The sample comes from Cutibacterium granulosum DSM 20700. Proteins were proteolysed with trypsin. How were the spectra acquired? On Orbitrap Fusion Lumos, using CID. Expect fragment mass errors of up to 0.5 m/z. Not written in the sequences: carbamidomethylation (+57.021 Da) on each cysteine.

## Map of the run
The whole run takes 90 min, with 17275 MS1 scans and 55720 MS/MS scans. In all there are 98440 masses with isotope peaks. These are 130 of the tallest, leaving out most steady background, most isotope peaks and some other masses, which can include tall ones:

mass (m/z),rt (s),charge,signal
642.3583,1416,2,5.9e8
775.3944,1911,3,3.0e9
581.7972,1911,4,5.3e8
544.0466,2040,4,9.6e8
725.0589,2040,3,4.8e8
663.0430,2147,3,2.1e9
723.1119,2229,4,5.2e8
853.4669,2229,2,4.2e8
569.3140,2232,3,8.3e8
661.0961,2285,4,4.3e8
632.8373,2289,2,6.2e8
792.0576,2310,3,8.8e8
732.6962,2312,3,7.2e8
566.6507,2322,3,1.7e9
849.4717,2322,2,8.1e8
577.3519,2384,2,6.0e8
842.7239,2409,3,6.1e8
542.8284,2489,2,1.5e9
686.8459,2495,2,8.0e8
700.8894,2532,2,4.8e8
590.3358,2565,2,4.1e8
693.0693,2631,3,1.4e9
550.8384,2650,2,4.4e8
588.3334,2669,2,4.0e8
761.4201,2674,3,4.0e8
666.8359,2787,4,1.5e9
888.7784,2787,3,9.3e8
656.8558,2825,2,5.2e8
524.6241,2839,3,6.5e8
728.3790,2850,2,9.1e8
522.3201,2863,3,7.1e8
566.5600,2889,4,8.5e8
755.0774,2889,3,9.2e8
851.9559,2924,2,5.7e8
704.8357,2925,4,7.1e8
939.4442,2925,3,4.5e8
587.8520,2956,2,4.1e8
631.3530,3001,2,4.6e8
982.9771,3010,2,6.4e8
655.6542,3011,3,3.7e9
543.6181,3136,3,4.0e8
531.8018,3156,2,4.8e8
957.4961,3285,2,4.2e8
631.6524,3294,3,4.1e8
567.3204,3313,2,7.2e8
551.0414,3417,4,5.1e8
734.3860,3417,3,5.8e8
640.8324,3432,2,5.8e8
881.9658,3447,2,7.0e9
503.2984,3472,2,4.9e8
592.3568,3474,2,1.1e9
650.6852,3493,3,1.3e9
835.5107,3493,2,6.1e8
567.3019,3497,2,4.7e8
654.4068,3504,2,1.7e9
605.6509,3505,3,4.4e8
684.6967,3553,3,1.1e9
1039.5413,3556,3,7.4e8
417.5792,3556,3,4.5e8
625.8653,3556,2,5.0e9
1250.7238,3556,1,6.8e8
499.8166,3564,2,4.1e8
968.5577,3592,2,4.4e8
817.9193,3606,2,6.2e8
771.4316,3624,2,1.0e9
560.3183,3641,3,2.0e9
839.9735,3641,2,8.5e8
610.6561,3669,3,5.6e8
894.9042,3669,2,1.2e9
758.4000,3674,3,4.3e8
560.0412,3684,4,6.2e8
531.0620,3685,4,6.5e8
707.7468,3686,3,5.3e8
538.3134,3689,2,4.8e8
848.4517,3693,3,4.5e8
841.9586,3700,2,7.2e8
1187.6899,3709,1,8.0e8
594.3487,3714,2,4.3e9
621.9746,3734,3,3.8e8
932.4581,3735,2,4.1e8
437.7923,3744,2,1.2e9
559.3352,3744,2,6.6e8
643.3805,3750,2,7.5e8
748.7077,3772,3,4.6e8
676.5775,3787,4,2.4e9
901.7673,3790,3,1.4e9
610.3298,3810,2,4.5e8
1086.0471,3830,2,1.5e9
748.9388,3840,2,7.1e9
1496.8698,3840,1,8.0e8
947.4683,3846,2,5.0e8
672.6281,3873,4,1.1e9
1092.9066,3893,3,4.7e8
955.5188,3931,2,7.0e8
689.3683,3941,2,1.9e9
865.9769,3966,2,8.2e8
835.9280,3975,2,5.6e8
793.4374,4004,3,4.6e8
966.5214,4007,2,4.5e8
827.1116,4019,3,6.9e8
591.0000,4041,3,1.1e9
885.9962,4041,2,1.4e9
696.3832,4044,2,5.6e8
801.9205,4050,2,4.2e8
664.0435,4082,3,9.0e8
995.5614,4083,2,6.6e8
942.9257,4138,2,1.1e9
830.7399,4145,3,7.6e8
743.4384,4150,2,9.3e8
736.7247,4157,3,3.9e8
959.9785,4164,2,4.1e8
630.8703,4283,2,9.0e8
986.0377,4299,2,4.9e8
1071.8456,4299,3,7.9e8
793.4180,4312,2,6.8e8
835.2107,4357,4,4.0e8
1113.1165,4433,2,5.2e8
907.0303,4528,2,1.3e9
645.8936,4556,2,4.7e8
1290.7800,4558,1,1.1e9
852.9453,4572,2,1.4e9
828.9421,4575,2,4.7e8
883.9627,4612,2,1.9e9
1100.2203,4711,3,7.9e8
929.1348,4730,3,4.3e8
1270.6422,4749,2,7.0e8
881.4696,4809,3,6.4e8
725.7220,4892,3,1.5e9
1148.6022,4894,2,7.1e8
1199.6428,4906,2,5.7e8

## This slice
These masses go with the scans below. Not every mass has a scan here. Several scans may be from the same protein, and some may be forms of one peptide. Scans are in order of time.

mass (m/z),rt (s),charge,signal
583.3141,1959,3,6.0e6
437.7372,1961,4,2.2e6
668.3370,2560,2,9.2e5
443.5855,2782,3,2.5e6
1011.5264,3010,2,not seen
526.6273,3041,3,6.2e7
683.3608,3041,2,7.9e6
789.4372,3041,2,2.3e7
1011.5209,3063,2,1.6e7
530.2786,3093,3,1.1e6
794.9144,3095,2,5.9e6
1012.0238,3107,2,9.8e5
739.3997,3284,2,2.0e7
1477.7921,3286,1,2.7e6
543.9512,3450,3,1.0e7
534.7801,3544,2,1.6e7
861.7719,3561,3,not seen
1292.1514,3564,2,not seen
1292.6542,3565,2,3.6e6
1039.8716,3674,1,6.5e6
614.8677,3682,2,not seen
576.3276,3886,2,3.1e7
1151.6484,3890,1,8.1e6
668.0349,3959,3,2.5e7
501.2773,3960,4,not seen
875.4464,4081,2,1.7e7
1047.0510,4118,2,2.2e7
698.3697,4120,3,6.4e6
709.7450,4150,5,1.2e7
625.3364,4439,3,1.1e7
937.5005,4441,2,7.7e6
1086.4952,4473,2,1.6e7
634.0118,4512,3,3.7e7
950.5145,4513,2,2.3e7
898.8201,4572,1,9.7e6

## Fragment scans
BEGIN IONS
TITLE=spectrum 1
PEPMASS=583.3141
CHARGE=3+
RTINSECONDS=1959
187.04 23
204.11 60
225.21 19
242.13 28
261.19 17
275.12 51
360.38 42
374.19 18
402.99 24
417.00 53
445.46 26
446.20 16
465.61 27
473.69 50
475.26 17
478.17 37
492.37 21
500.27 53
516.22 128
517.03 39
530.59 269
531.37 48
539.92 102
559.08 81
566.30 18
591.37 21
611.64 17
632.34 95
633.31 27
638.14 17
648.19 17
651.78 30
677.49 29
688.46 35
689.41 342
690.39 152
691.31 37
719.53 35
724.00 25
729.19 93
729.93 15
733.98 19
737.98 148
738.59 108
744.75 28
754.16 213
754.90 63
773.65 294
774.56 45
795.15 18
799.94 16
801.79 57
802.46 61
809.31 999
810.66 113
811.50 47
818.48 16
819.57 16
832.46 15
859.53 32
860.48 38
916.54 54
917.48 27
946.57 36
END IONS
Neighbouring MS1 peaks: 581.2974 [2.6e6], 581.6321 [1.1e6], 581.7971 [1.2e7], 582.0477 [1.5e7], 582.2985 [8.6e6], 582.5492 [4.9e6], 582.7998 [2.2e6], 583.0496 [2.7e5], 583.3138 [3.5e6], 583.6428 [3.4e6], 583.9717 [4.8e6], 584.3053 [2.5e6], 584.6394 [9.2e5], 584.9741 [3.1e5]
Rank 1: KLPGHADIGGIGGQWNK (secure)
Source protein: ABC transporter substrate-binding protein (L860_02585, A0A9X5LWF9)
Interpreted peaks:
632.34: y5+
689.41: y6+
802.46: y7+
859.53: y8+
916.54: y9+
754.16: y15++
810.66: y16++
242.13: b2+
719.53: b7+
832.46: b8+
417.00: b8++
445.46: b9++
946.57: b10+
530.59: b11++
559.08: b12++
516.22: b5-NH3+
517.03: b5-NH3+ isotope
633.31: y5+ isotope
690.39: y6+ isotope
917.48: y9+ isotope

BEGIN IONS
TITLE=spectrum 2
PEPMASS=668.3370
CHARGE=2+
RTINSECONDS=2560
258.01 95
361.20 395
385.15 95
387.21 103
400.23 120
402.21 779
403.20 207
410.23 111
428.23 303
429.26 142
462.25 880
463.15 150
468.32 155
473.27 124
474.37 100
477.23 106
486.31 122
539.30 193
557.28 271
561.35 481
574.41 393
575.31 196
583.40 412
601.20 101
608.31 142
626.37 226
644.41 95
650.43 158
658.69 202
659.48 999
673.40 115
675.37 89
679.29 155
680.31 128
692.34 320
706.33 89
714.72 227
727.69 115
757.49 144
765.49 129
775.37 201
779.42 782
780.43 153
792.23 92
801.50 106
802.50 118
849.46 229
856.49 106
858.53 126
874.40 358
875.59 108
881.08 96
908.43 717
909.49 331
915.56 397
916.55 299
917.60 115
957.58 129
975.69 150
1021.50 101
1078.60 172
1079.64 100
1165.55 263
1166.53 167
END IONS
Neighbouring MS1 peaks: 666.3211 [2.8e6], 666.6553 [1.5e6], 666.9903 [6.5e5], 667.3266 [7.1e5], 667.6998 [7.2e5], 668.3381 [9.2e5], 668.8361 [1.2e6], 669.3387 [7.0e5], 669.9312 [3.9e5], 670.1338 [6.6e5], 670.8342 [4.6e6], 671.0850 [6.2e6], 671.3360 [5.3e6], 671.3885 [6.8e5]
Rank 1: VASGLESMVTGER (secure)
Source protein: Glutamyl-tRNA reductase (hemA, A0A9X5LUD5)
Interpreted peaks:
361.20: y3+
462.25: y4+
561.35: y5+
692.34: y6+
779.42: y7+
908.43: y8+
1021.50: y9+
1078.60: y10+
1165.55: y11+
583.40: y11++
258.01: b3+
428.23: b5+
557.28: b6+
644.41: b7+
775.37: b8+
874.40: b9+
410.23: b5-H2O+
539.30: b6-H2O+
626.37: b7-H2O+
856.49: b9-H2O+
400.23: a5+
659.48: prec-H2O++
463.15: y4+ isotope
780.43: y7+ isotope
875.59: b9+ isotope
909.49: y8+ isotope
1079.64: y10+ isotope
1166.53: y11+ isotope

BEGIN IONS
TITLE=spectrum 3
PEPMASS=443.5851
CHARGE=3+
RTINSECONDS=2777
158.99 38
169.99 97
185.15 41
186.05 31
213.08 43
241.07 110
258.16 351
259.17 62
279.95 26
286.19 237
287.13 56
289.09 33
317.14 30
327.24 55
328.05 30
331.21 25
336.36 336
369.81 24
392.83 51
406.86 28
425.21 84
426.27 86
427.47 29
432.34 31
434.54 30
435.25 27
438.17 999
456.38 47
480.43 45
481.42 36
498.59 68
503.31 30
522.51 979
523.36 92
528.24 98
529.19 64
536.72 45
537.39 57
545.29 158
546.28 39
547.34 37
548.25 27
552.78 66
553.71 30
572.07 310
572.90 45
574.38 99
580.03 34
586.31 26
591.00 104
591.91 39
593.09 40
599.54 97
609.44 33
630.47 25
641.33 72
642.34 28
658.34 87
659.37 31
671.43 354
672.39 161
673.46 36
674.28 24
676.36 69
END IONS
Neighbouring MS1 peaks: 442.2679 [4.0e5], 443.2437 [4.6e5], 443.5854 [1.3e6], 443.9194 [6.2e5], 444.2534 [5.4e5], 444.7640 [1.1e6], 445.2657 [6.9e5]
Rank 1: WVMQLPADKLK (secure)
Source protein: ABC transporter substrate-binding protein (L860_02585, A0A9X5LWF9)
Interpreted peaks:
503.31: y4+
574.38: y5+
671.43: y6+
336.36: y6++
522.51: y9++
572.07: y10++
286.19: b2+
545.29: b4+
658.34: b5+
528.24: b4-NH3+
258.16: a2+
546.28: b4+ isotope
659.37: b5+ isotope
672.39: y6+ isotope

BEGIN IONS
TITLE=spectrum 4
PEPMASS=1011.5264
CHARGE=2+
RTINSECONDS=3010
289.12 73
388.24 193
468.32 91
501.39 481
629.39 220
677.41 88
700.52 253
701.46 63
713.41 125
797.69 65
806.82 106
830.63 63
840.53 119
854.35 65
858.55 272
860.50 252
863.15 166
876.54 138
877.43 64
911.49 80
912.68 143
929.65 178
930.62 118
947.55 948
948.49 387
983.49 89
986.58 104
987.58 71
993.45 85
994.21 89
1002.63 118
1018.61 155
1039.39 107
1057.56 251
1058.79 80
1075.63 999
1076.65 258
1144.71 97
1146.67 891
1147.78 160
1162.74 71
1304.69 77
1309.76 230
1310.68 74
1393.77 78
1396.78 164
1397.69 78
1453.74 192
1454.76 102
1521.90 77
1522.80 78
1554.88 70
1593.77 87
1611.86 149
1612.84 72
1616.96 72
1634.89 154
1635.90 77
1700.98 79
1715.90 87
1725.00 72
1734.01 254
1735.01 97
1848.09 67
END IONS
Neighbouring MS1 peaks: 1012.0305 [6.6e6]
Rank 1: VVVLGTGSYAGASCAQLVNR (secure)
Source protein: Glutamyl-tRNA reductase (hemA, A0A9X5LUD5)
Interpreted peaks:
289.12: y2+
388.24: y3+
501.39: y4+
629.39: y5+
700.52: y6+
860.50: y7+
1018.61: y9+
1075.63: y10+
1146.67: y11+
1309.76: y12+
1396.78: y13+
1453.74: y14+
1554.88: y15+
1611.86: y16+
1725.00: y17+
863.15: y17++
912.68: y18++
468.32: b5+
713.41: b8+
876.54: b9+
1162.74: b13+
1393.77: b15+
1521.90: b16+
1634.89: b17+
1734.01: b18+
1848.09: b19+
1593.77: y16-H2O+
797.69: y16-H2O++
858.55: b9-H2O+
929.65: b10-H2O+
986.58: b11-H2O+
1144.71: b13-H2O+
1304.69: b14-H2O+
1616.96: b17-H2O+
1715.90: b18-H2O+
947.55: y8+ or b10+
1057.56: y10-H2O+ or b12-H2O+
1002.63: prec-H2O++
701.46: y6+ isotope
877.43: b9+ isotope
930.62: b10-H2O+ isotope
987.58: b11-H2O+ isotope
1076.65: y10+ isotope
1147.78: y11+ isotope
1310.68: y12+ isotope
1397.69: y13+ isotope
1454.76: y14+ isotope
1522.80: b16+ isotope
1612.84: y16+ isotope
1635.90: b17+ isotope
1735.01: b18+ isotope

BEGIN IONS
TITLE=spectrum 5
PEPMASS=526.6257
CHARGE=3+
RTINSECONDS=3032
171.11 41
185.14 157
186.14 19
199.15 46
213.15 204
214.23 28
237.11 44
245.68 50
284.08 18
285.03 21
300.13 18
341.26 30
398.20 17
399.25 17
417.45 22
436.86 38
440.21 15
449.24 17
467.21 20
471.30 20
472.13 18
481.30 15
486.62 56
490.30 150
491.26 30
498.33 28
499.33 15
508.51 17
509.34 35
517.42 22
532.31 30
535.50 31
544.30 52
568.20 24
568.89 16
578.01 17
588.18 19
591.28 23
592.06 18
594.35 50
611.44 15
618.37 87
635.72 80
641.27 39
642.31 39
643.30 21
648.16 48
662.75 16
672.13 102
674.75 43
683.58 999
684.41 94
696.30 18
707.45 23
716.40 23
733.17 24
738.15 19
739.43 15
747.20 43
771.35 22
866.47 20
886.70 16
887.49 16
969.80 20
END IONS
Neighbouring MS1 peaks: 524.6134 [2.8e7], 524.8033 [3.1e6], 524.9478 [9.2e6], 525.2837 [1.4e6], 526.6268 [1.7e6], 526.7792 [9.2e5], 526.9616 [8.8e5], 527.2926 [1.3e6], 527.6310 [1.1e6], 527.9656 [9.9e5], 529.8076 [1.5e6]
Rank 1: IVADGVHGLALDLER (secure)
Source protein: Glutamyl-tRNA reductase (hemA, A0A9X5LUD5)
Interpreted peaks:
532.31: y4+
716.40: y6+
683.58: y13++
733.17: y14++
213.15: b2+
185.14: a2+

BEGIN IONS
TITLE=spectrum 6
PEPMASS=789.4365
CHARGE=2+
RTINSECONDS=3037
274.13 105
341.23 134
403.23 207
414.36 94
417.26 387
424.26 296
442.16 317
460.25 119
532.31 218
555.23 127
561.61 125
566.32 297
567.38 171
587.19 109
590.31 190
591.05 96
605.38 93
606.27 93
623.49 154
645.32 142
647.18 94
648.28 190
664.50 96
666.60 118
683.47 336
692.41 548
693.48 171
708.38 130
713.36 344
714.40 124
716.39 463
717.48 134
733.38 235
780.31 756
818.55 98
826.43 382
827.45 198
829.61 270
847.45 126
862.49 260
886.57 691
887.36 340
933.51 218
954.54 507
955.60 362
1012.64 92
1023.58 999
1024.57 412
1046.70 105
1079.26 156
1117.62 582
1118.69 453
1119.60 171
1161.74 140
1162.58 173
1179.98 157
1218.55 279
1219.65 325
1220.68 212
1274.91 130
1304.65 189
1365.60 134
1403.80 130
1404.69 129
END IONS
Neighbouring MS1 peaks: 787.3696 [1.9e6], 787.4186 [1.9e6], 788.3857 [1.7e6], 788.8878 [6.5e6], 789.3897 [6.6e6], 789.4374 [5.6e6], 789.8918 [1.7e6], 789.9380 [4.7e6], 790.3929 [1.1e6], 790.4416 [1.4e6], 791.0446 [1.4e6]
Same neutral mass as scan 5, at another charge and at about the same time. Recurring here: that scan's y4+, y6+ and y13++.
Rank 1: IVADGVHGLALDLER (secure)
Source protein: Glutamyl-tRNA reductase (hemA, A0A9X5LUD5)
Interpreted peaks:
417.26: y3+
532.31: y4+
645.32: y5+
716.39: y6+
829.61: y7+
886.57: y8+
1023.58: y9+
590.31: y11++
1365.60: y13+
683.47: y13++
555.23: b6+
692.41: b7+
862.49: b9+
933.51: b10+
1046.70: b11+
1161.74: b12+
1403.80: b14+
780.31: prec-H2O++
693.48: b7+ isotope
717.48: y6+ isotope
1024.57: y9+ isotope
1404.69: b14+ isotope

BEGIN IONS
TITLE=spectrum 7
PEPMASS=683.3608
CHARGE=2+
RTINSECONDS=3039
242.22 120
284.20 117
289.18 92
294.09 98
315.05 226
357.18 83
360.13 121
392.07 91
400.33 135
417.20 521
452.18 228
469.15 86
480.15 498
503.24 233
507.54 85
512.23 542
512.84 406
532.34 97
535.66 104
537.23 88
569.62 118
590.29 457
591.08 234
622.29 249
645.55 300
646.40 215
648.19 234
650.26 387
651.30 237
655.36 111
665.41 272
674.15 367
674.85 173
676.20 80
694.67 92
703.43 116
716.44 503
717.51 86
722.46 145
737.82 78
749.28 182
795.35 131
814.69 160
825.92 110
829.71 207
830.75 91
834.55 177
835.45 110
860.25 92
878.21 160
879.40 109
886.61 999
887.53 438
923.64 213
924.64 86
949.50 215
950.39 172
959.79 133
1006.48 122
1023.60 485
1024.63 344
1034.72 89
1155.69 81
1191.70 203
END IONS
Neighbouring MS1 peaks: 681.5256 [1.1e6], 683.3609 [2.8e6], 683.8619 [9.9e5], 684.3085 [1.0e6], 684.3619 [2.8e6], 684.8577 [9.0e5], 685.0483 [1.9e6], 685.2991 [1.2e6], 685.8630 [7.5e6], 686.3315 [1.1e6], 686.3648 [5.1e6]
Relative to scan 6, the neutral mass is about 212.15 Da lighter. The two peak together, so the shorter may have broken off the longer in the ion source. Shared peaks include that scan's y3+, y4+, y5+, y6+, y7+, y8+, y9+ and y11++. Shifted by that mass: scan 6's b7+ to 480.15 (b5+ here), b9+ to 650.26 (b7+ here), b11+ to 834.55 (b9+ here), b12+ to 949.50 (b10+ here), b14+ to 1191.70 (b12+ here).
Rank 1: ADGVHGLALDLER (secure)
Source protein: Glutamyl-tRNA reductase (hemA, A0A9X5LUD5)
Interpreted peaks:
417.20: y3+
532.34: y4+
645.55: y5+
716.44: y6+
829.71: y7+
886.61: y8+
1023.60: y9+
512.23: y9++
590.29: y11++
480.15: b5+
537.23: b6+
650.26: b7+
834.55: b9+
949.50: b10+
1191.70: b12+
400.33: y3-NH3+
703.43: b8-H2O+
452.18: a5+
674.15: prec-H2O++
717.51: y6+ isotope
830.75: y7+ isotope
835.45: b9+ isotope
887.53: y8+ isotope
1024.63: y9+ isotope

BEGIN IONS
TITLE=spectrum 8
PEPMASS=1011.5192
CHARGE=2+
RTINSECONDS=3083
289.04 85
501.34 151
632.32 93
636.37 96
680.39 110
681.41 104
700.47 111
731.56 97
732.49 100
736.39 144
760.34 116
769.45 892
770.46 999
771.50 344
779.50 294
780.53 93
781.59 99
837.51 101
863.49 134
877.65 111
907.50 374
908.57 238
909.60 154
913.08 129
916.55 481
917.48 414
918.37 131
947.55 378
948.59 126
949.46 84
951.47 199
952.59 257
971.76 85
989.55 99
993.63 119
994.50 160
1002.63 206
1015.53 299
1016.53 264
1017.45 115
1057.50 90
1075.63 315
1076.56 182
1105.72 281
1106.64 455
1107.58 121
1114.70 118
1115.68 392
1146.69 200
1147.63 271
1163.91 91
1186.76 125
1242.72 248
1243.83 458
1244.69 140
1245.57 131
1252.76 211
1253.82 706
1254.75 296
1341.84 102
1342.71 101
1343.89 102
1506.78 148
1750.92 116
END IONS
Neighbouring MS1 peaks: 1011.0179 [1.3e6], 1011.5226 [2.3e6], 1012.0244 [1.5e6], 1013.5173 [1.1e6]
Rank 1: VFQAAYVGAVVM(ox)PGGASQPR at M+1 (favoured)
Source protein: Aspartate--tRNA(Asp/Asn) ligase (aspS, A0A9X5LU67), if the peptide is right
Interpreted peaks:
769.45: y8+
916.55: y9+
1015.53: y10+
1114.70: y11+
1242.72: y13+
1341.84: y14+
680.39: b6+
779.50: b7+
907.50: b9+
1105.72: b11+
1252.76: b12+
952.59: y19-H2O++
989.55: b10-NH3+
780.53: b7+ isotope
908.57: b9+ isotope
1342.71: y14+ isotope

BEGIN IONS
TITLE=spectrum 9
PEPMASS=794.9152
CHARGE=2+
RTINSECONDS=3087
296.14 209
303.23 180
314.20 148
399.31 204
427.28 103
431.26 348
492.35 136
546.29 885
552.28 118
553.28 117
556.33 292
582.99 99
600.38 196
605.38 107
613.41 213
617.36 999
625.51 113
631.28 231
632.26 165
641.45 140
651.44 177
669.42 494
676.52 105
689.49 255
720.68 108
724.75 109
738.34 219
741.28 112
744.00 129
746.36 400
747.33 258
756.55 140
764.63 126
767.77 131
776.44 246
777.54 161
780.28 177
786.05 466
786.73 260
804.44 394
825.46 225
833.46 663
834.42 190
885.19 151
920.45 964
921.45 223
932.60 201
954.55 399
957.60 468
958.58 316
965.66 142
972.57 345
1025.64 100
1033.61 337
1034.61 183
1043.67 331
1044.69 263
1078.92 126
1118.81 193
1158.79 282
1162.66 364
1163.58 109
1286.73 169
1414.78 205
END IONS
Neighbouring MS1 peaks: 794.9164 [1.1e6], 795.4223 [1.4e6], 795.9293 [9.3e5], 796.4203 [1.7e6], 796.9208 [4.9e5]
Rank 1: VTLIELSSEADQQR (secure)
Source protein: ABC transporter substrate-binding protein (L860_02585, A0A9X5LWF9)
Interpreted peaks:
303.23: y2+
431.26: y3+
546.29: y4+
617.36: y5+
746.36: y6+
833.46: y7+
920.45: y8+
1033.61: y9+
1162.66: y10+
314.20: b3+
427.28: b4+
556.33: b5+
669.42: b6+
756.55: b7+
972.57: b9+
1043.67: b10+
1286.73: b12+
1414.78: b13+
600.38: y5-NH3+
296.14: b3-H2O+
651.44: b6-H2O+
825.46: b8-H2O+
954.55: b9-H2O+
1025.64: b10-H2O+
399.31: a4+
641.45: a6+
786.05: prec-H2O++
834.42: y7+ isotope
921.45: y8+ isotope
1034.61: y9+ isotope
1044.69: b10+ isotope
1163.58: y10+ isotope

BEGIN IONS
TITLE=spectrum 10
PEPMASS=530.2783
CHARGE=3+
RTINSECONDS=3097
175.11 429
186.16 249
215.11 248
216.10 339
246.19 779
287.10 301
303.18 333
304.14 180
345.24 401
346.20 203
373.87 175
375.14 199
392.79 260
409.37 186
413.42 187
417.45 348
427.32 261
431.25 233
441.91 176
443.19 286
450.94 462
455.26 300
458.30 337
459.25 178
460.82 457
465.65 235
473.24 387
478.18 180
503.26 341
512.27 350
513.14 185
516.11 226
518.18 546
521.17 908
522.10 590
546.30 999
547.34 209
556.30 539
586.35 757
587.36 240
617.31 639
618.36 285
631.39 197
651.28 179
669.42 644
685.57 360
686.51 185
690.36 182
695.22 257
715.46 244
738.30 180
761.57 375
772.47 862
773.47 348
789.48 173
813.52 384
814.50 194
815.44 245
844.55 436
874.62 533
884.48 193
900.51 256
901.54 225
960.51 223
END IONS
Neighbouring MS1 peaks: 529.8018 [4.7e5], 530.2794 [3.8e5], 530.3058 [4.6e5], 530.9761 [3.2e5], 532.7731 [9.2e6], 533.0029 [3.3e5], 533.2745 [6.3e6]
The same neutral mass as scan 9, at another charge and at about the same time. Recurring here: that scan's b4+, b5+, b6+, y2+, y3+, y4+ and y5+.
Rank 1: VTLIELSSEADQQR (secure)
Source protein: ABC transporter substrate-binding protein (L860_02585, A0A9X5LWF9)
Interpreted peaks:
175.11: y1+
303.18: y2+
431.25: y3+
216.10: y3++
546.30: y4+
617.31: y5+
373.87: y6++
417.45: y7++
460.82: y8++
427.32: b4+
556.30: b5+
669.42: b6+
413.42: b8-H2O++
547.34: y4+ isotope
618.36: y5+ isotope

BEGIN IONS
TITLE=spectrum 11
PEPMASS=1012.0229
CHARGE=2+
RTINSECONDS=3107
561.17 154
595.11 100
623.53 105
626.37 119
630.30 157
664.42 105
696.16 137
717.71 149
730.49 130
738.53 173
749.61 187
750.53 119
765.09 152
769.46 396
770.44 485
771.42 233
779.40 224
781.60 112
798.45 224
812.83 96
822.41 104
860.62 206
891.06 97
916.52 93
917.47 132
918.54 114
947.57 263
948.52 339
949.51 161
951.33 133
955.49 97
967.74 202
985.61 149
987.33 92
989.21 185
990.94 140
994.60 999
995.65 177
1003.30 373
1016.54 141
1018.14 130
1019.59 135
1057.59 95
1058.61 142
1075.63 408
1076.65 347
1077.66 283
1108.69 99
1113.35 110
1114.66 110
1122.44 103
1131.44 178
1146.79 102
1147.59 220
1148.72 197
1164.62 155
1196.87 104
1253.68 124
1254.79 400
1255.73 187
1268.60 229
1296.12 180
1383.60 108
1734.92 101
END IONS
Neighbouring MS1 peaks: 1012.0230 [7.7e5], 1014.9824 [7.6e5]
Rank 1: VVVLGTGSYAGASCAQ(deam)LVNR (uncertain); or VVVLGTGSYAGASCAQLVN(deam)R (outside chance)
Source protein: Glutamyl-tRNA reductase (hemA, A0A9X5LUD5), if the peptide is right
Interpreted peaks, assuming the first:
630.30: y5+
948.52: y8+
1019.59: y9+
1147.59: y11+
626.37: b7+
947.57: b10+
1075.63: b12+
1734.92: b18+
769.46: y15-H2O++
1057.59: b12-H2O+
1003.30: prec-H2O++
949.51: y8+ isotope
1148.72: y11+ isotope

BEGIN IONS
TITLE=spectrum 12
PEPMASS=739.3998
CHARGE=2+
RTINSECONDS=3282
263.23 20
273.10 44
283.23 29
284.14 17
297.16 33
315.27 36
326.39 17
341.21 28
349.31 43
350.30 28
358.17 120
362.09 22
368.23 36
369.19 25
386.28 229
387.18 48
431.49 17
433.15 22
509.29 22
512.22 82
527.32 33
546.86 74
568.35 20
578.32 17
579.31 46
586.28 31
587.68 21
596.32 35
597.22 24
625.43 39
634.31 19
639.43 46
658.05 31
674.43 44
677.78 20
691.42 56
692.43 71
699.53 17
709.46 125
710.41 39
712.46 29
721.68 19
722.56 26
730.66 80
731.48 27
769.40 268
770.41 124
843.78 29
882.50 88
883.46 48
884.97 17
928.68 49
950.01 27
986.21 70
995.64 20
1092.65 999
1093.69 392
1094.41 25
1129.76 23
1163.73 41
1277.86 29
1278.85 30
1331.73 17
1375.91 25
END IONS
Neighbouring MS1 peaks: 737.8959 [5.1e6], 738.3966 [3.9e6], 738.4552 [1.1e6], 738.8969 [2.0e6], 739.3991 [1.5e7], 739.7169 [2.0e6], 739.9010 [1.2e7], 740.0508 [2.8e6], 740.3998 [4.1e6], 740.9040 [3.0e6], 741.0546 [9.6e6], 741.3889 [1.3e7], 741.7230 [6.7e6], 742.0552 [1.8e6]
Rank 1: LSNAPILGSLYSDK (secure)
Source protein: ABC transporter substrate-binding protein (L860_02585, A0A9X5LWF9)
Interpreted peaks:
349.31: y3+
512.22: y4+
625.43: y5+
712.46: y6+
769.40: y7+
882.50: y8+
995.64: y9+
1092.65: y10+
546.86: y10++
1163.73: y11+
1277.86: y12+
639.43: y12++
315.27: b3+
386.28: b4+
596.32: b6+
709.46: b7+
1129.76: b11+
1331.73: b13+
297.16: b3-H2O+
368.23: b4-H2O+
579.31: b6-NH3+
691.42: b7-H2O+
692.43: b7-NH3+
358.17: a4+
568.35: a6+
387.18: b4+ isotope
710.41: b7+ isotope
770.41: y7+ isotope
883.46: y8+ isotope
1093.69: y10+ isotope

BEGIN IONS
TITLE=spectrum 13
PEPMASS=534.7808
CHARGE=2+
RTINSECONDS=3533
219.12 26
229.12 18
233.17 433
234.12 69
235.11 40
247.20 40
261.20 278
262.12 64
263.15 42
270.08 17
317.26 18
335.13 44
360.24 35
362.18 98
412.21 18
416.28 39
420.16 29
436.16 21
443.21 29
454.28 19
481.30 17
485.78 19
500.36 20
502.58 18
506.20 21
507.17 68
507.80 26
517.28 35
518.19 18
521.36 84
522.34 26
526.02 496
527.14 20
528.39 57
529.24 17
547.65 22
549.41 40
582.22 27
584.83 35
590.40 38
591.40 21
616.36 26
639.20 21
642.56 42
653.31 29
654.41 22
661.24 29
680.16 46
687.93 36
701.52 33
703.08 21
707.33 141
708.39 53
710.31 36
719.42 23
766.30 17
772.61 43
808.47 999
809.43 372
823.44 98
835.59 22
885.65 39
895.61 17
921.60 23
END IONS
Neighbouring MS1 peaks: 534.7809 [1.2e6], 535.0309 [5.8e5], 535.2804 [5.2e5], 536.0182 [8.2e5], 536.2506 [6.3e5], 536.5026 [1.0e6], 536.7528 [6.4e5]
Rank 1: FITWWTSK (secure)
Source protein: ABC transporter substrate-binding protein (L860_02585, A0A9X5LWF9)
Interpreted peaks:
234.12: y2+
335.13: y3+
521.36: y4+
707.33: y5+
808.47: y6+
261.20: b2+
362.18: b3+
233.17: a2+
526.02: prec-H2O++
522.34: y4+ isotope
708.39: y5+ isotope
809.43: y6+ isotope

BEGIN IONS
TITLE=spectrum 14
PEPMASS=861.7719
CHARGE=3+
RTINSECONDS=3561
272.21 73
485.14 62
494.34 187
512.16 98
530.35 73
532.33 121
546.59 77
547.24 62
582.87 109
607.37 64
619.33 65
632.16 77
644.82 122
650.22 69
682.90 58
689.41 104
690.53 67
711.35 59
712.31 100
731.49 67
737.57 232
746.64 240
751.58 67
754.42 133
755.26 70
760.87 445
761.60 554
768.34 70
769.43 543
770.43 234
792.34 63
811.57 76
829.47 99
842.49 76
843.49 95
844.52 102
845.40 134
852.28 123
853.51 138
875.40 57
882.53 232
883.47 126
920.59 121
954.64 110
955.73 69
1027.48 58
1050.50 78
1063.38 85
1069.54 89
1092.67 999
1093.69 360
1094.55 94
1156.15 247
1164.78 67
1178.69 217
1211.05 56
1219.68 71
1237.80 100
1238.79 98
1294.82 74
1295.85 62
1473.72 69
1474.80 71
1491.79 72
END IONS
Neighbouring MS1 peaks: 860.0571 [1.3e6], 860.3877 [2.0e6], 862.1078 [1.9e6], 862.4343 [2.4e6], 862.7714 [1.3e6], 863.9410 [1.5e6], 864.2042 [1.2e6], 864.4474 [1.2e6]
Compared with scan 12, the neutral mass is about 1105.51 Da heavier. Recurring here: scan 12's y4+, y6+, y7+, y8+ and y10+. Moved by the same mass: scan 12's b4+ to 1491.79 (b13+ here).
Rank 1: ETQQYNVDKLSNAPILGSLYSDK (probable)
Source protein: ABC transporter substrate-binding protein (L860_02585, A0A9X5LWF9)
Interpreted peaks:
512.16: y4+
712.31: y6+
769.43: y7+
882.53: y8+
1092.67: y10+
682.90: y13++
650.22: b5+
1219.68: b10+
1491.79: b13+
746.64: b13++
494.34: y4-H2O+
852.28: y16-H2O++
845.40: b7-H2O+
644.82: b11-H2O++
1473.72: b13-H2O+
1474.80: b13-NH3+
737.57: b13-H2O++
842.49: b15-H2O++
770.43: y7+ isotope
883.47: y8+ isotope
1093.69: y10+ isotope

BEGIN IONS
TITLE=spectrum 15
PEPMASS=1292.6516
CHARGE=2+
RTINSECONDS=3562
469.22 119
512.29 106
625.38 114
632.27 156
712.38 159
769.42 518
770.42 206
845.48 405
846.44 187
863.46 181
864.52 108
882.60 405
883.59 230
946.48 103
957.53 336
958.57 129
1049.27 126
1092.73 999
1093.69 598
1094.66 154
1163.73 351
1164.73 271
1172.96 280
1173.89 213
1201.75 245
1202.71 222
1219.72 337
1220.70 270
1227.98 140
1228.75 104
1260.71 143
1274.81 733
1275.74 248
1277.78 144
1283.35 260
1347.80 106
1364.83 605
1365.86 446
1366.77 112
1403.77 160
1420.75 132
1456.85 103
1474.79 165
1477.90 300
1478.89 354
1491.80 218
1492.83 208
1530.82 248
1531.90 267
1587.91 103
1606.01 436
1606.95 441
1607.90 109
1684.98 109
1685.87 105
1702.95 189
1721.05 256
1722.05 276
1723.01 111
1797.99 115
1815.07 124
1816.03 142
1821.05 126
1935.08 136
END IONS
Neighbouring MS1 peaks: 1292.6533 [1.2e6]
Relative to scan 14, this peptide measures about 0.99 Da heavier. Recurring here: that scan's b10+, y4+, y6+, y7+, y8+ and y10+.
Rank 1: ETQQYNVDKLSN(deam)APILGSLYSDK (uncertain); or ETQQYNVDKLSNAPILGSLYSDK at M+1 (outside chance); or ETQQYN(deam)VDKLSNAPILGSLYSDK (outside chance)
Source protein: ABC transporter substrate-binding protein (L860_02585, A0A9X5LWF9)
Interpreted peaks, assuming the first:
512.29: y4+
625.38: y5+
712.38: y6+
769.42: y7+
882.60: y8+
1092.73: y10+
1163.73: y11+
1478.89: y14+
1606.95: y15+
1722.05: y16+
1821.05: y17+
1935.08: y18+
863.46: b7+
1219.72: b10+
1492.83: b13+
1702.95: b15+
1816.03: b16+
1260.71: y12-H2O+
1347.80: y13-H2O+
469.22: b4-H2O+
845.48: b7-H2O+
1201.75: b10-H2O+
1403.77: b12-H2O+
1474.79: b13-H2O+
1684.98: b15-H2O+
1797.99: b16-H2O+
770.42: y7+ isotope
883.59: y8+ isotope
1093.69: y10+ isotope
1164.73: y11+ isotope
1220.70: b10+ isotope
1607.90: y15+ isotope
1723.01: y16+ isotope

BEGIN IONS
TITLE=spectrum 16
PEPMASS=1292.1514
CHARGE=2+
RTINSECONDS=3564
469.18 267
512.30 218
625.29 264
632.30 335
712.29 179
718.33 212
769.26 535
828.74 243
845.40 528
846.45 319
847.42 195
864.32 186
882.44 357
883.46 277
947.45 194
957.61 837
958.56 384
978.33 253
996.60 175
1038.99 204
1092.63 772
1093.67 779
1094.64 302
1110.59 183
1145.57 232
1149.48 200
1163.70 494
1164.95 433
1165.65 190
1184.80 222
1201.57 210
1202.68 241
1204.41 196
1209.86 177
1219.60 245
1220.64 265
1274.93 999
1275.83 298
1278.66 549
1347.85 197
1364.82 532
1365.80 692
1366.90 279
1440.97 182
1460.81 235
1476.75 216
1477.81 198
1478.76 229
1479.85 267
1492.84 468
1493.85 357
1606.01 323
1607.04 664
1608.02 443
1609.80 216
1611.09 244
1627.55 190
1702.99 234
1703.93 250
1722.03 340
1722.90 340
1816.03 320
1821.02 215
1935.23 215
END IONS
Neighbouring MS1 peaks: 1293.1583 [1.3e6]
The same neutral mass as scan 14, at another charge and at about the same time. The peaks in common include scan 14's b10+, y4+, y6+, y7+, y8+ and y10+.
Rank 1: ETQQYNVDKLSNAPILGSLYSDK (probable)
Source protein: ABC transporter substrate-binding protein (L860_02585, A0A9X5LWF9)
Interpreted peaks:
512.30: y4+
625.29: y5+
712.29: y6+
769.26: y7+
882.44: y8+
1092.63: y10+
1163.70: y11+
1364.82: y13+
1606.01: y15+
978.33: b8+
1219.60: b10+
1145.57: y11-H2O+
1460.81: y14-NH3+
1702.99: y16-H2O+
469.18: b4-H2O+
632.30: b5-H2O+
845.40: b7-H2O+
1201.57: b10-H2O+
1202.68: b10-NH3+
846.45: b7-H2O+ isotope
1703.93: y16-H2O+ isotope

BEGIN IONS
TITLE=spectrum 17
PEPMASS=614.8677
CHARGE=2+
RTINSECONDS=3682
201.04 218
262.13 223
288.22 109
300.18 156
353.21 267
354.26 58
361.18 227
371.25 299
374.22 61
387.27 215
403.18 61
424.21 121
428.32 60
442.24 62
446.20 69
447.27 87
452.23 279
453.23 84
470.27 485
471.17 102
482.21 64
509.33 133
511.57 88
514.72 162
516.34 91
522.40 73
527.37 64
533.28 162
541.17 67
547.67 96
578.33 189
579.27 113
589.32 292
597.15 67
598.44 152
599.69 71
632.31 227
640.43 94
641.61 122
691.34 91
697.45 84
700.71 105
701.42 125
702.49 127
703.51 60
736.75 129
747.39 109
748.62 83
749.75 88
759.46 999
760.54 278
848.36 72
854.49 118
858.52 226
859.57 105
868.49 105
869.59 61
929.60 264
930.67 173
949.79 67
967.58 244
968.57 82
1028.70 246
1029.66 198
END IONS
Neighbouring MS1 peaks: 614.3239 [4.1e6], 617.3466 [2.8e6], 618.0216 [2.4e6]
Rank 1: TVVAVGLDLVSR (secure)
Source protein: Glutamyl-tRNA reductase (hemA, A0A9X5LUD5)
Interpreted peaks:
262.13: y2+
361.18: y3+
589.32: y5+
702.49: y6+
759.46: y7+
858.52: y8+
929.60: y9+
1028.70: y10+
201.04: b2+
300.18: b3+
371.25: b4+
470.27: b5+
527.37: b6+
640.43: b7+
868.49: b9+
967.58: b10+
353.21: b4-H2O+
452.23: b5-H2O+
509.33: b6-H2O+
442.24: a5+
354.26: b4-H2O+ isotope
453.23: b5-H2O+ isotope
471.17: b5+ isotope
703.51: y6+ isotope
760.54: y7+ isotope
859.57: y8+ isotope
869.59: b9+ isotope
930.67: y9+ isotope
968.57: b10+ isotope
1029.66: y10+ isotope

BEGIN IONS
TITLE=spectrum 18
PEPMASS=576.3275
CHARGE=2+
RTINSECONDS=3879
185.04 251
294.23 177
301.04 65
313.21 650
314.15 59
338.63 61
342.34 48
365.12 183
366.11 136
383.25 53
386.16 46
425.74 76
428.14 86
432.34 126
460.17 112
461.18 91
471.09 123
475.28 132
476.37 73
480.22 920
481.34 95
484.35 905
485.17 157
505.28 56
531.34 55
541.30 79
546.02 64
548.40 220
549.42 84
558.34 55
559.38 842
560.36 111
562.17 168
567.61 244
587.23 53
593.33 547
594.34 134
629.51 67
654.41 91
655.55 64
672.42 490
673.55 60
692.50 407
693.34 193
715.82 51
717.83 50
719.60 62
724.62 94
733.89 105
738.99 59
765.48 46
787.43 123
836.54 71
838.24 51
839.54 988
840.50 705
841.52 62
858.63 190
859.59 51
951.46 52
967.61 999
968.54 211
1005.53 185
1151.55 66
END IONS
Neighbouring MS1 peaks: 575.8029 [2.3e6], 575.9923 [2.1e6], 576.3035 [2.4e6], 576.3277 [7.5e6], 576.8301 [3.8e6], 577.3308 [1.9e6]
Rank 1: AIQFVIDAFK (secure)
Source protein: ABC transporter substrate-binding protein (L860_02585, A0A9X5LWF9)
Interpreted peaks:
294.23: y2+
365.12: y3+
480.22: y4+
593.33: y5+
692.50: y6+
839.54: y7+
967.61: y8+
484.35: y8++
185.04: b2+
313.21: b3+
460.17: b4+
559.38: b5+
672.42: b6+
787.43: b7+
858.63: b8+
1005.53: b9+
475.28: y8-H2O++
541.30: b5-H2O+
654.41: b6-H2O+
432.34: a4+
531.34: a5+
567.61: prec-H2O++
481.34: y4+ isotope
560.36: b5+ isotope
594.34: y5+ isotope
673.55: b6+ isotope
693.34: y6+ isotope
859.59: b8+ isotope
968.54: y8+ isotope

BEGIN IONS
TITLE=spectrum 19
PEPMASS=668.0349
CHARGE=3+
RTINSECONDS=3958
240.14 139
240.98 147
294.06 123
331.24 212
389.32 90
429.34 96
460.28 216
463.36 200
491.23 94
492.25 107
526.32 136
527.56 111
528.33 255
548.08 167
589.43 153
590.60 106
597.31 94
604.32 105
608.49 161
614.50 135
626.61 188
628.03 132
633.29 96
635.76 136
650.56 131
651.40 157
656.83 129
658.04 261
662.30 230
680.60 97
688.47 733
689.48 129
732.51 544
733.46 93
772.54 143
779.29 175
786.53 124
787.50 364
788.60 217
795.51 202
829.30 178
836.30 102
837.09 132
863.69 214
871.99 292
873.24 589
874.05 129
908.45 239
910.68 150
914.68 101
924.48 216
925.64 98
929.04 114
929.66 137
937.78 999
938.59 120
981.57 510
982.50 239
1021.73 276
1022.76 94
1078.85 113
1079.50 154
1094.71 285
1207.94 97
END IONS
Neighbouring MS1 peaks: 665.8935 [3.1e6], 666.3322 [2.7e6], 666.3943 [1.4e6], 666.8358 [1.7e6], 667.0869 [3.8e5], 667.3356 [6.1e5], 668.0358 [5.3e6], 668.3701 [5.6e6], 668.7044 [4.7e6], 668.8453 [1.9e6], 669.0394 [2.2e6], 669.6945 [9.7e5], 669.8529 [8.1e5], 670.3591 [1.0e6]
Rank 1: KESTVSYLIGHVVEEALK (secure)
Source protein: Glutamyl-tRNA reductase (hemA, A0A9X5LUD5)
Interpreted peaks:
331.24: y3+
460.28: y4+
589.43: y5+
688.47: y6+
787.50: y7+
924.48: y8+
981.57: y9+
491.23: y9++
1094.71: y10+
548.08: y10++
779.29: y14++
873.24: y16++
937.78: y17++
795.51: b7+
908.45: b8+
1021.73: b9+
608.49: b11++
658.04: b12++
871.99: b16++
240.14: b2-H2O+
528.33: b5-NH3+
604.32: y11++ or a6+
662.30: prec-H2O+++
689.48: y6+ isotope
788.60: y7+ isotope
925.64: y8+ isotope
982.50: y9+ isotope
1022.76: b9+ isotope

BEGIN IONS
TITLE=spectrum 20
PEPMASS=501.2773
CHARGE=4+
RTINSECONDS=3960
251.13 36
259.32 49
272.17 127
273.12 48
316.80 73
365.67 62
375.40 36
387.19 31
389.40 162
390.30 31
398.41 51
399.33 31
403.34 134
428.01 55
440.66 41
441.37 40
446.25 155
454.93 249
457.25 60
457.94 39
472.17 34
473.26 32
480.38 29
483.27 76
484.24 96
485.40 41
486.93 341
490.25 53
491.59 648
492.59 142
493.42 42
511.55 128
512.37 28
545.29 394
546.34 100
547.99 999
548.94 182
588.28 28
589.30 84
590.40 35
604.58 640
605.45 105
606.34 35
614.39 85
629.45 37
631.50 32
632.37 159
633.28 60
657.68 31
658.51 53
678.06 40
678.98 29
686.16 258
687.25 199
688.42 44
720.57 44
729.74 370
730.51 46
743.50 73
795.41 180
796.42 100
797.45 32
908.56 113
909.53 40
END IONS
The same neutral mass as scan 19, in a different charge state and at about the same time. Recurring here: that scan's b7+, b8+, y5+, y9++ and y10++.
Rank 1: KESTVSYLIGHVVEEALK (probable)
Source protein: Glutamyl-tRNA reductase (hemA, A0A9X5LUD5)
Interpreted peaks:
589.30: y5+
491.59: y9++
547.99: y10++
604.58: y11++
403.34: y11+++
686.16: y12++
729.74: y13++
486.93: y13+++
446.25: b4+
545.29: b5+
632.37: b6+
795.41: b7+
908.56: b8+
454.93: b8++
511.55: b9++
614.39: b6-H2O+
546.34: b5+ isotope
590.40: y5+ isotope
633.28: b6+ isotope
796.42: b7+ isotope
909.53: b8+ isotope

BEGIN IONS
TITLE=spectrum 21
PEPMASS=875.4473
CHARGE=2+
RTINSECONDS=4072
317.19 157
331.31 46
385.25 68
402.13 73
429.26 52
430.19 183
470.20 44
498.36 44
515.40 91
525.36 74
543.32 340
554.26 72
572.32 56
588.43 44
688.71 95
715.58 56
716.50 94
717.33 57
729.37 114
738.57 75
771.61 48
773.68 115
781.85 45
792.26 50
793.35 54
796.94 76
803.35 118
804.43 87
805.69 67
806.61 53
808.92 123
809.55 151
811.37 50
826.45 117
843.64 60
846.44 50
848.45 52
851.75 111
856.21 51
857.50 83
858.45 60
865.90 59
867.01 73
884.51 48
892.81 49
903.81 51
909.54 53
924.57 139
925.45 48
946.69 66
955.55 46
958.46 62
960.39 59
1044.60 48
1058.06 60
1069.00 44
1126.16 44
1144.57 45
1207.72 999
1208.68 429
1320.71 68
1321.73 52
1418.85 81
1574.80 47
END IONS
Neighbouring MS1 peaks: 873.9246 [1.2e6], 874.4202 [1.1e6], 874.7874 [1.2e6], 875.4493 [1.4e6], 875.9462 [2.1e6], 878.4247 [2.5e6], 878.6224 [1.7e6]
Rank 1: NSDIIPSVWETGLYR (probable)
Source protein: ABC transporter substrate-binding protein (L860_02585, A0A9X5LWF9)
Interpreted peaks:
738.57: y6+
924.57: y7+
1207.72: y10+
1320.71: y11+
317.19: b3+
430.19: b4+
543.32: b5+
826.45: b8+
525.36: b5-H2O+
515.40: a5+
809.55: b8-NH3+ or y14-H2O++
925.45: y7+ isotope
1208.68: y10+ isotope
1321.73: y11+ isotope

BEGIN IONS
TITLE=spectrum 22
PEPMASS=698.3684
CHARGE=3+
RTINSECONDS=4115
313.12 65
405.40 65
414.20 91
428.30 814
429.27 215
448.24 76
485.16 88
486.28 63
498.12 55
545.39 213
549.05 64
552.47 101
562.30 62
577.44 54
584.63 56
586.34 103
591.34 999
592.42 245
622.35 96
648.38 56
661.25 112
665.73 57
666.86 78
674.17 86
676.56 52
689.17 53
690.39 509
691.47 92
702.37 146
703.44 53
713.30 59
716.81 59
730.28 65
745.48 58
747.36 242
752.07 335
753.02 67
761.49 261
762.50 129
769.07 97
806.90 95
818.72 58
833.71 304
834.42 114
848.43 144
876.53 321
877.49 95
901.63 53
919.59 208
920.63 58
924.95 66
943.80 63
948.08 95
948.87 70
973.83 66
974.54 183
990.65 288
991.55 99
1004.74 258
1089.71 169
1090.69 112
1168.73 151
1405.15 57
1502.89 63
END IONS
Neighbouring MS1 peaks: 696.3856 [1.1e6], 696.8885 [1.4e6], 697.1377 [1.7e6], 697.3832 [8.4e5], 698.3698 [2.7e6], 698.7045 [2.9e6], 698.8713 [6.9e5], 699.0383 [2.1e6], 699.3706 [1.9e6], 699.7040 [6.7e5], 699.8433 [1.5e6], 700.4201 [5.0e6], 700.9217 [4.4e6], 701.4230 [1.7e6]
Rank 1: VVNYGDVTAAVQDAVYPAIK (secure)
Source protein: ABC transporter substrate-binding protein (L860_02585, A0A9X5LWF9)
Interpreted peaks:
428.30: y4+
591.34: y5+
690.39: y6+
761.49: y7+
876.53: y8+
1004.74: y9+
552.47: y10++
674.17: y13++
948.08: y18++
648.38: b6+
747.36: b7+
848.43: b8+
919.59: b9+
990.65: b10+
1089.71: b11+
545.39: b11++
666.86: b13++
702.37: b14++
1502.89: b15+
752.07: b15++
833.71: b16++
730.28: b7-NH3+
429.27: y4+ isotope
592.42: y5+ isotope
691.47: y6+ isotope
762.50: y7+ isotope
877.49: y8+ isotope
920.63: b9+ isotope
991.55: b10+ isotope
1090.69: b11+ isotope

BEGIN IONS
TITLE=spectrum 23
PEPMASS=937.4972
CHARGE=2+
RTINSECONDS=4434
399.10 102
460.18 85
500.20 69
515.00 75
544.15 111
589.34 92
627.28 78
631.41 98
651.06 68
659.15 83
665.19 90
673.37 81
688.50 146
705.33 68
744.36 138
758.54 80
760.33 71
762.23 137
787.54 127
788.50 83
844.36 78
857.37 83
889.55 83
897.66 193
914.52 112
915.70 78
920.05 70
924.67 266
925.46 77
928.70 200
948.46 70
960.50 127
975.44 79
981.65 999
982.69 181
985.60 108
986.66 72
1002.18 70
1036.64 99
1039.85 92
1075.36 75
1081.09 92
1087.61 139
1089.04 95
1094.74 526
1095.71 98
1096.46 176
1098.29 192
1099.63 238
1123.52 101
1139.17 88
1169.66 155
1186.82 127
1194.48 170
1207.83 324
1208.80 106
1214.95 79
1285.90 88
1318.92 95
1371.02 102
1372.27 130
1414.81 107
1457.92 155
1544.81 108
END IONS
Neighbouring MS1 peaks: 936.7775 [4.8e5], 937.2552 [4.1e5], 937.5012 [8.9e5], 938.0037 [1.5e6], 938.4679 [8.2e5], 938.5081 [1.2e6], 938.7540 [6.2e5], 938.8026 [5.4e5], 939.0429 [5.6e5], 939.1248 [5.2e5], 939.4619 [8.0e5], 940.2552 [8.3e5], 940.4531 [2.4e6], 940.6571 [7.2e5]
Against scan 19, this peptide measures about 128.10 Da lighter. Recurring here: that scan's y5+, y6+, y7+, y8+, y9+ and y10+.
Rank 1: ESTVSYLIGHVVEEALK (secure)
Source protein: Glutamyl-tRNA reductase (hemA, A0A9X5LUD5)
Interpreted peaks:
589.34: y5+
688.50: y6+
787.54: y7+
924.67: y8+
981.65: y9+
1094.74: y10+
1207.83: y11+
1371.02: y12+
1457.92: y13+
1087.61: b10+
1186.82: b11+
1285.90: b12+
1414.81: b13+
928.70: prec-H2O++
788.50: y7+ isotope
982.69: y9+ isotope
1095.71: y10+ isotope
1208.80: y11+ isotope

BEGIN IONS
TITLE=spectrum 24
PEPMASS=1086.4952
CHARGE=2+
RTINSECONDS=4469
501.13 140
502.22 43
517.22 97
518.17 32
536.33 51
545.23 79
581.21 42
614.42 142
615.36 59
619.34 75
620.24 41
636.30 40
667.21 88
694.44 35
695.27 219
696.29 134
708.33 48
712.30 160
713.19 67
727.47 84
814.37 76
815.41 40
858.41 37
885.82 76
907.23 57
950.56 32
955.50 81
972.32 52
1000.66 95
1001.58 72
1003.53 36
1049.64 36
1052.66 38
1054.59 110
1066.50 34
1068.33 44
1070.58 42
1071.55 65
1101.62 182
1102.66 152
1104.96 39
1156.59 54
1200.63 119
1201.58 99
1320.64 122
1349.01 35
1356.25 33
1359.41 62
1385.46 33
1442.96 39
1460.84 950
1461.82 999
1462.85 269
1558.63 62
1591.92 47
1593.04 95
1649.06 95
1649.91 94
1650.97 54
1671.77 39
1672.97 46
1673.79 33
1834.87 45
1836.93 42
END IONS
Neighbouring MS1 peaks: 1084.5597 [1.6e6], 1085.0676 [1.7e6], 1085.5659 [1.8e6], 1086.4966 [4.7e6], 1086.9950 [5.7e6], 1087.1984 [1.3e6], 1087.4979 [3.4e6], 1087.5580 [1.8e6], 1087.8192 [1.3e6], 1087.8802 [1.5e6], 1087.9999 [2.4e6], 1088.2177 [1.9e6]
Rank 1: DNMYGMPYVTDASLLYYR (secure)
Source protein: ABC transporter substrate-binding protein (L860_02585, A0A9X5LWF9)
Interpreted peaks:
501.13: y3+
614.42: y4+
727.47: y5+
814.37: y6+
1000.66: y8+
1101.62: y9+
1200.63: y10+
1460.84: y12+
1591.92: y13+
1649.06: y14+
581.21: b5+
712.30: b6+
972.32: b8+
1071.55: b9+
1558.63: b14+
1671.77: b15+
1834.87: b16+
694.44: b6-H2O+
695.27: b6-NH3+
955.50: b8-NH3+
1054.59: b9-NH3+
502.22: y3+ isotope
615.36: y4+ isotope
713.19: b6+ isotope
815.41: y6+ isotope
1001.58: y8+ isotope
1102.66: y9+ isotope
1201.58: y10+ isotope
1461.82: y12+ isotope
1649.91: y14+ isotope
1672.97: b15+ isotope

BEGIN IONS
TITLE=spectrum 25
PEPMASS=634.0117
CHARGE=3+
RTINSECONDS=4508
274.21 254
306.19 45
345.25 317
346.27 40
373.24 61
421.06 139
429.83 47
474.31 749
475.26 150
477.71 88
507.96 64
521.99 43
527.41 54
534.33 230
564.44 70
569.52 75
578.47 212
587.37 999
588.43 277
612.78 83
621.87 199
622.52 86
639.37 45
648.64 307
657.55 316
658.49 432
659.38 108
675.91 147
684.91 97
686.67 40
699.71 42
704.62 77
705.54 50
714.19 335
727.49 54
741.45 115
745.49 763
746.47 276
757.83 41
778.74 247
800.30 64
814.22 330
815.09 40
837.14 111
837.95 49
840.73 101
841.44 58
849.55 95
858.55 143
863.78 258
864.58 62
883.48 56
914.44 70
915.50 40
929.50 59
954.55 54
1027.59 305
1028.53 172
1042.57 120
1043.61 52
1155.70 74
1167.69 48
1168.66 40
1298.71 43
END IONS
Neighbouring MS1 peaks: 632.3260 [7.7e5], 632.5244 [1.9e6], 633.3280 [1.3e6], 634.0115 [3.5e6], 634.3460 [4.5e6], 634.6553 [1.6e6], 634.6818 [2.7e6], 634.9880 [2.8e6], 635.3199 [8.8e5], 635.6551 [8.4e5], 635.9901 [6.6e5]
Rank 1: KAPTTWDELLSAIEAVR (secure)
Source protein: ABC transporter substrate-binding protein (L860_02585, A0A9X5LWF9)
Interpreted peaks:
274.21: y2+
345.25: y3+
474.31: y4+
587.37: y5+
658.49: y6+
745.49: y7+
373.24: y7++
858.55: y8+
429.83: y8++
800.30: b7+
929.50: b8+
1042.57: b9+
521.99: b9++
1155.70: b10+
578.47: b10++
621.87: b11++
657.55: b12++
714.19: b13++
778.74: b14++
814.22: b15++
863.78: b16++
727.49: y7-H2O+
612.78: b11-H2O++
648.64: b12-H2O++
475.26: y4+ isotope
588.43: y5+ isotope
659.38: y6+ isotope
746.47: y7+ isotope
1043.61: b9+ isotope

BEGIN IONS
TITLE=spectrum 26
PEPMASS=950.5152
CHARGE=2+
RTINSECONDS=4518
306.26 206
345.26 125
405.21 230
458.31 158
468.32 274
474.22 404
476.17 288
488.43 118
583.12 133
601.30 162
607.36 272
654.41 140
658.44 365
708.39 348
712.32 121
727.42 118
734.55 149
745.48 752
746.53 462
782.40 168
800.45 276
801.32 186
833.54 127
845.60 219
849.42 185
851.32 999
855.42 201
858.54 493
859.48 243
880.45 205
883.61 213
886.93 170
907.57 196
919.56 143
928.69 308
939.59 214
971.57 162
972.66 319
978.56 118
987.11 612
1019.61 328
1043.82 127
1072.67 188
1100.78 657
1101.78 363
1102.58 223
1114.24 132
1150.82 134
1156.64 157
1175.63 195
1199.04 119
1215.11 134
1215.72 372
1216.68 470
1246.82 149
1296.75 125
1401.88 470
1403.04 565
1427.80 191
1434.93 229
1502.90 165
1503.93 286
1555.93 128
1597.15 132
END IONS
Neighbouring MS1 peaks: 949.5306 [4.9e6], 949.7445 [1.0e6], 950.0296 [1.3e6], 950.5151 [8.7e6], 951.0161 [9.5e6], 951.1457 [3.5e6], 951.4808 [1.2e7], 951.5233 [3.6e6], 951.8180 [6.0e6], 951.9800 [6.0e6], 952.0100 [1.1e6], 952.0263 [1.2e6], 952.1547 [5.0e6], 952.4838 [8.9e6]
The same neutral mass as scan 25, at another charge and at about the same time. The peaks in common include scan 25's b7+, y3+, y4+, y6+, y7+ and y8+.
Rank 1: KAPTTWDELLSAIEAVR (secure)
Source protein: ABC transporter substrate-binding protein (L860_02585, A0A9X5LWF9)
Interpreted peaks:
345.26: y3+
474.22: y4+
658.44: y6+
745.48: y7+
858.54: y8+
971.57: y9+
1100.78: y10+
1215.72: y11+
1401.88: y12+
1502.90: y13+
851.32: y15++
800.45: b7+
1555.93: b14+
727.42: y7-H2O+
782.40: b7-H2O+
1296.75: b12-NH3+
746.53: y7+ isotope
859.48: y8+ isotope
1101.78: y10+ isotope

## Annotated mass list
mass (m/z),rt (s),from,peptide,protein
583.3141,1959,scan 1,KLPGHADIGGIGGQWNK,ABC transporter substrate-binding protein (A0A9X5LWF9)
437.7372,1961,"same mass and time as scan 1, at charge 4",KLPGHADIGGIGGQWNK,ABC transporter substrate-binding protein (A0A9X5LWF9)
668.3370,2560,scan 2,VASGLESMVTGER,hemA
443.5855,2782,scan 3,WVMQLPADKLK,ABC transporter substrate-binding protein (A0A9X5LWF9)
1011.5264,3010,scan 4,VVVLGTGSYAGASCAQLVNR,hemA
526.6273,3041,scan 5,IVADGVHGLALDLER,hemA
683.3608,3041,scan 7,ADGVHGLALDLER,hemA
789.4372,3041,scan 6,IVADGVHGLALDLER,hemA
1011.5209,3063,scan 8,VFQAAYVGAVVM(ox)PGGASQPR at M+1 (uncertain),"aspS, if the peptide is right"
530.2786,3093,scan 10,VTLIELSSEADQQR,ABC transporter substrate-binding protein (A0A9X5LWF9)
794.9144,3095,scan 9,VTLIELSSEADQQR,ABC transporter substrate-binding protein (A0A9X5LWF9)
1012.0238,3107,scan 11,VVVLGTGSYAGASCAQ(deam)LVNR (uncertain),"hemA, if the peptide is right"
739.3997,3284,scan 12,LSNAPILGSLYSDK,ABC transporter substrate-binding protein (A0A9X5LWF9)
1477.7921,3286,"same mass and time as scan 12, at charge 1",LSNAPILGSLYSDK,ABC transporter substrate-binding protein (A0A9X5LWF9)
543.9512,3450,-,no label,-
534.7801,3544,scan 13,FITWWTSK,ABC transporter substrate-binding protein (A0A9X5LWF9)
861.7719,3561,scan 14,ETQQYNVDKLSNAPILGSLYSDK,ABC transporter substrate-binding protein (A0A9X5LWF9)
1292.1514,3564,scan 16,ETQQYNVDKLSNAPILGSLYSDK,ABC transporter substrate-binding protein (A0A9X5LWF9)
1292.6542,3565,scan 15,ETQQYNVDKLSN(deam)APILGSLYSDK (uncertain),ABC transporter substrate-binding protein (A0A9X5LWF9)
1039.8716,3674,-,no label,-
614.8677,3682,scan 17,TVVAVGLDLVSR,hemA
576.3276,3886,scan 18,AIQFVIDAFK,ABC transporter substrate-binding protein (A0A9X5LWF9)
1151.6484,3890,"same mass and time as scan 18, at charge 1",AIQFVIDAFK,ABC transporter substrate-binding protein (A0A9X5LWF9)
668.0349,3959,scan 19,KESTVSYLIGHVVEEALK,hemA
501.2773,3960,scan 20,KESTVSYLIGHVVEEALK,hemA
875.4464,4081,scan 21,NSDIIPSVWETGLYR,ABC transporter substrate-binding protein (A0A9X5LWF9)
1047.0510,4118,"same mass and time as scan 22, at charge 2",VVNYGDVTAAVQDAVYPAIK,ABC transporter substrate-binding protein (A0A9X5LWF9)
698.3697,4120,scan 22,VVNYGDVTAAVQDAVYPAIK,ABC transporter substrate-binding protein (A0A9X5LWF9)
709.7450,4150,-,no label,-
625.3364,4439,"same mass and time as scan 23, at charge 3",ESTVSYLIGHVVEEALK,hemA
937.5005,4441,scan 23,ESTVSYLIGHVVEEALK,hemA
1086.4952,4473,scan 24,DNMYGMPYVTDASLLYYR,ABC transporter substrate-binding protein (A0A9X5LWF9)
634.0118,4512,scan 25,KAPTTWDELLSAIEAVR,ABC transporter substrate-binding protein (A0A9X5LWF9)
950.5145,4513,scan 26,KAPTTWDELLSAIEAVR,ABC transporter substrate-binding protein (A0A9X5LWF9)
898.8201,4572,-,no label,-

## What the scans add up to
- Scans 1, 3, 9, 10, 12, 13, 14, 15, 16, 18, 21, 22, 24, 25 and 26: 11 peptides of ABC transporter substrate-binding protein (L860_02585, A0A9X5LWF9). These scans cover residues 75-88, 120-163, 174-207, 247-256, 340-370 and 395-414 of its 436 residues.
- Scans 2, 4, 5, 6, 7, 17, 19, 20 and 23: 7 peptides of Glutamyl-tRNA reductase (hemA, A0A9X5LUD5). These scans cover residues 89-101, 116-133, 150-161, 170-189 and 303-317 of its 430 residues. Scan 11 may belong here too.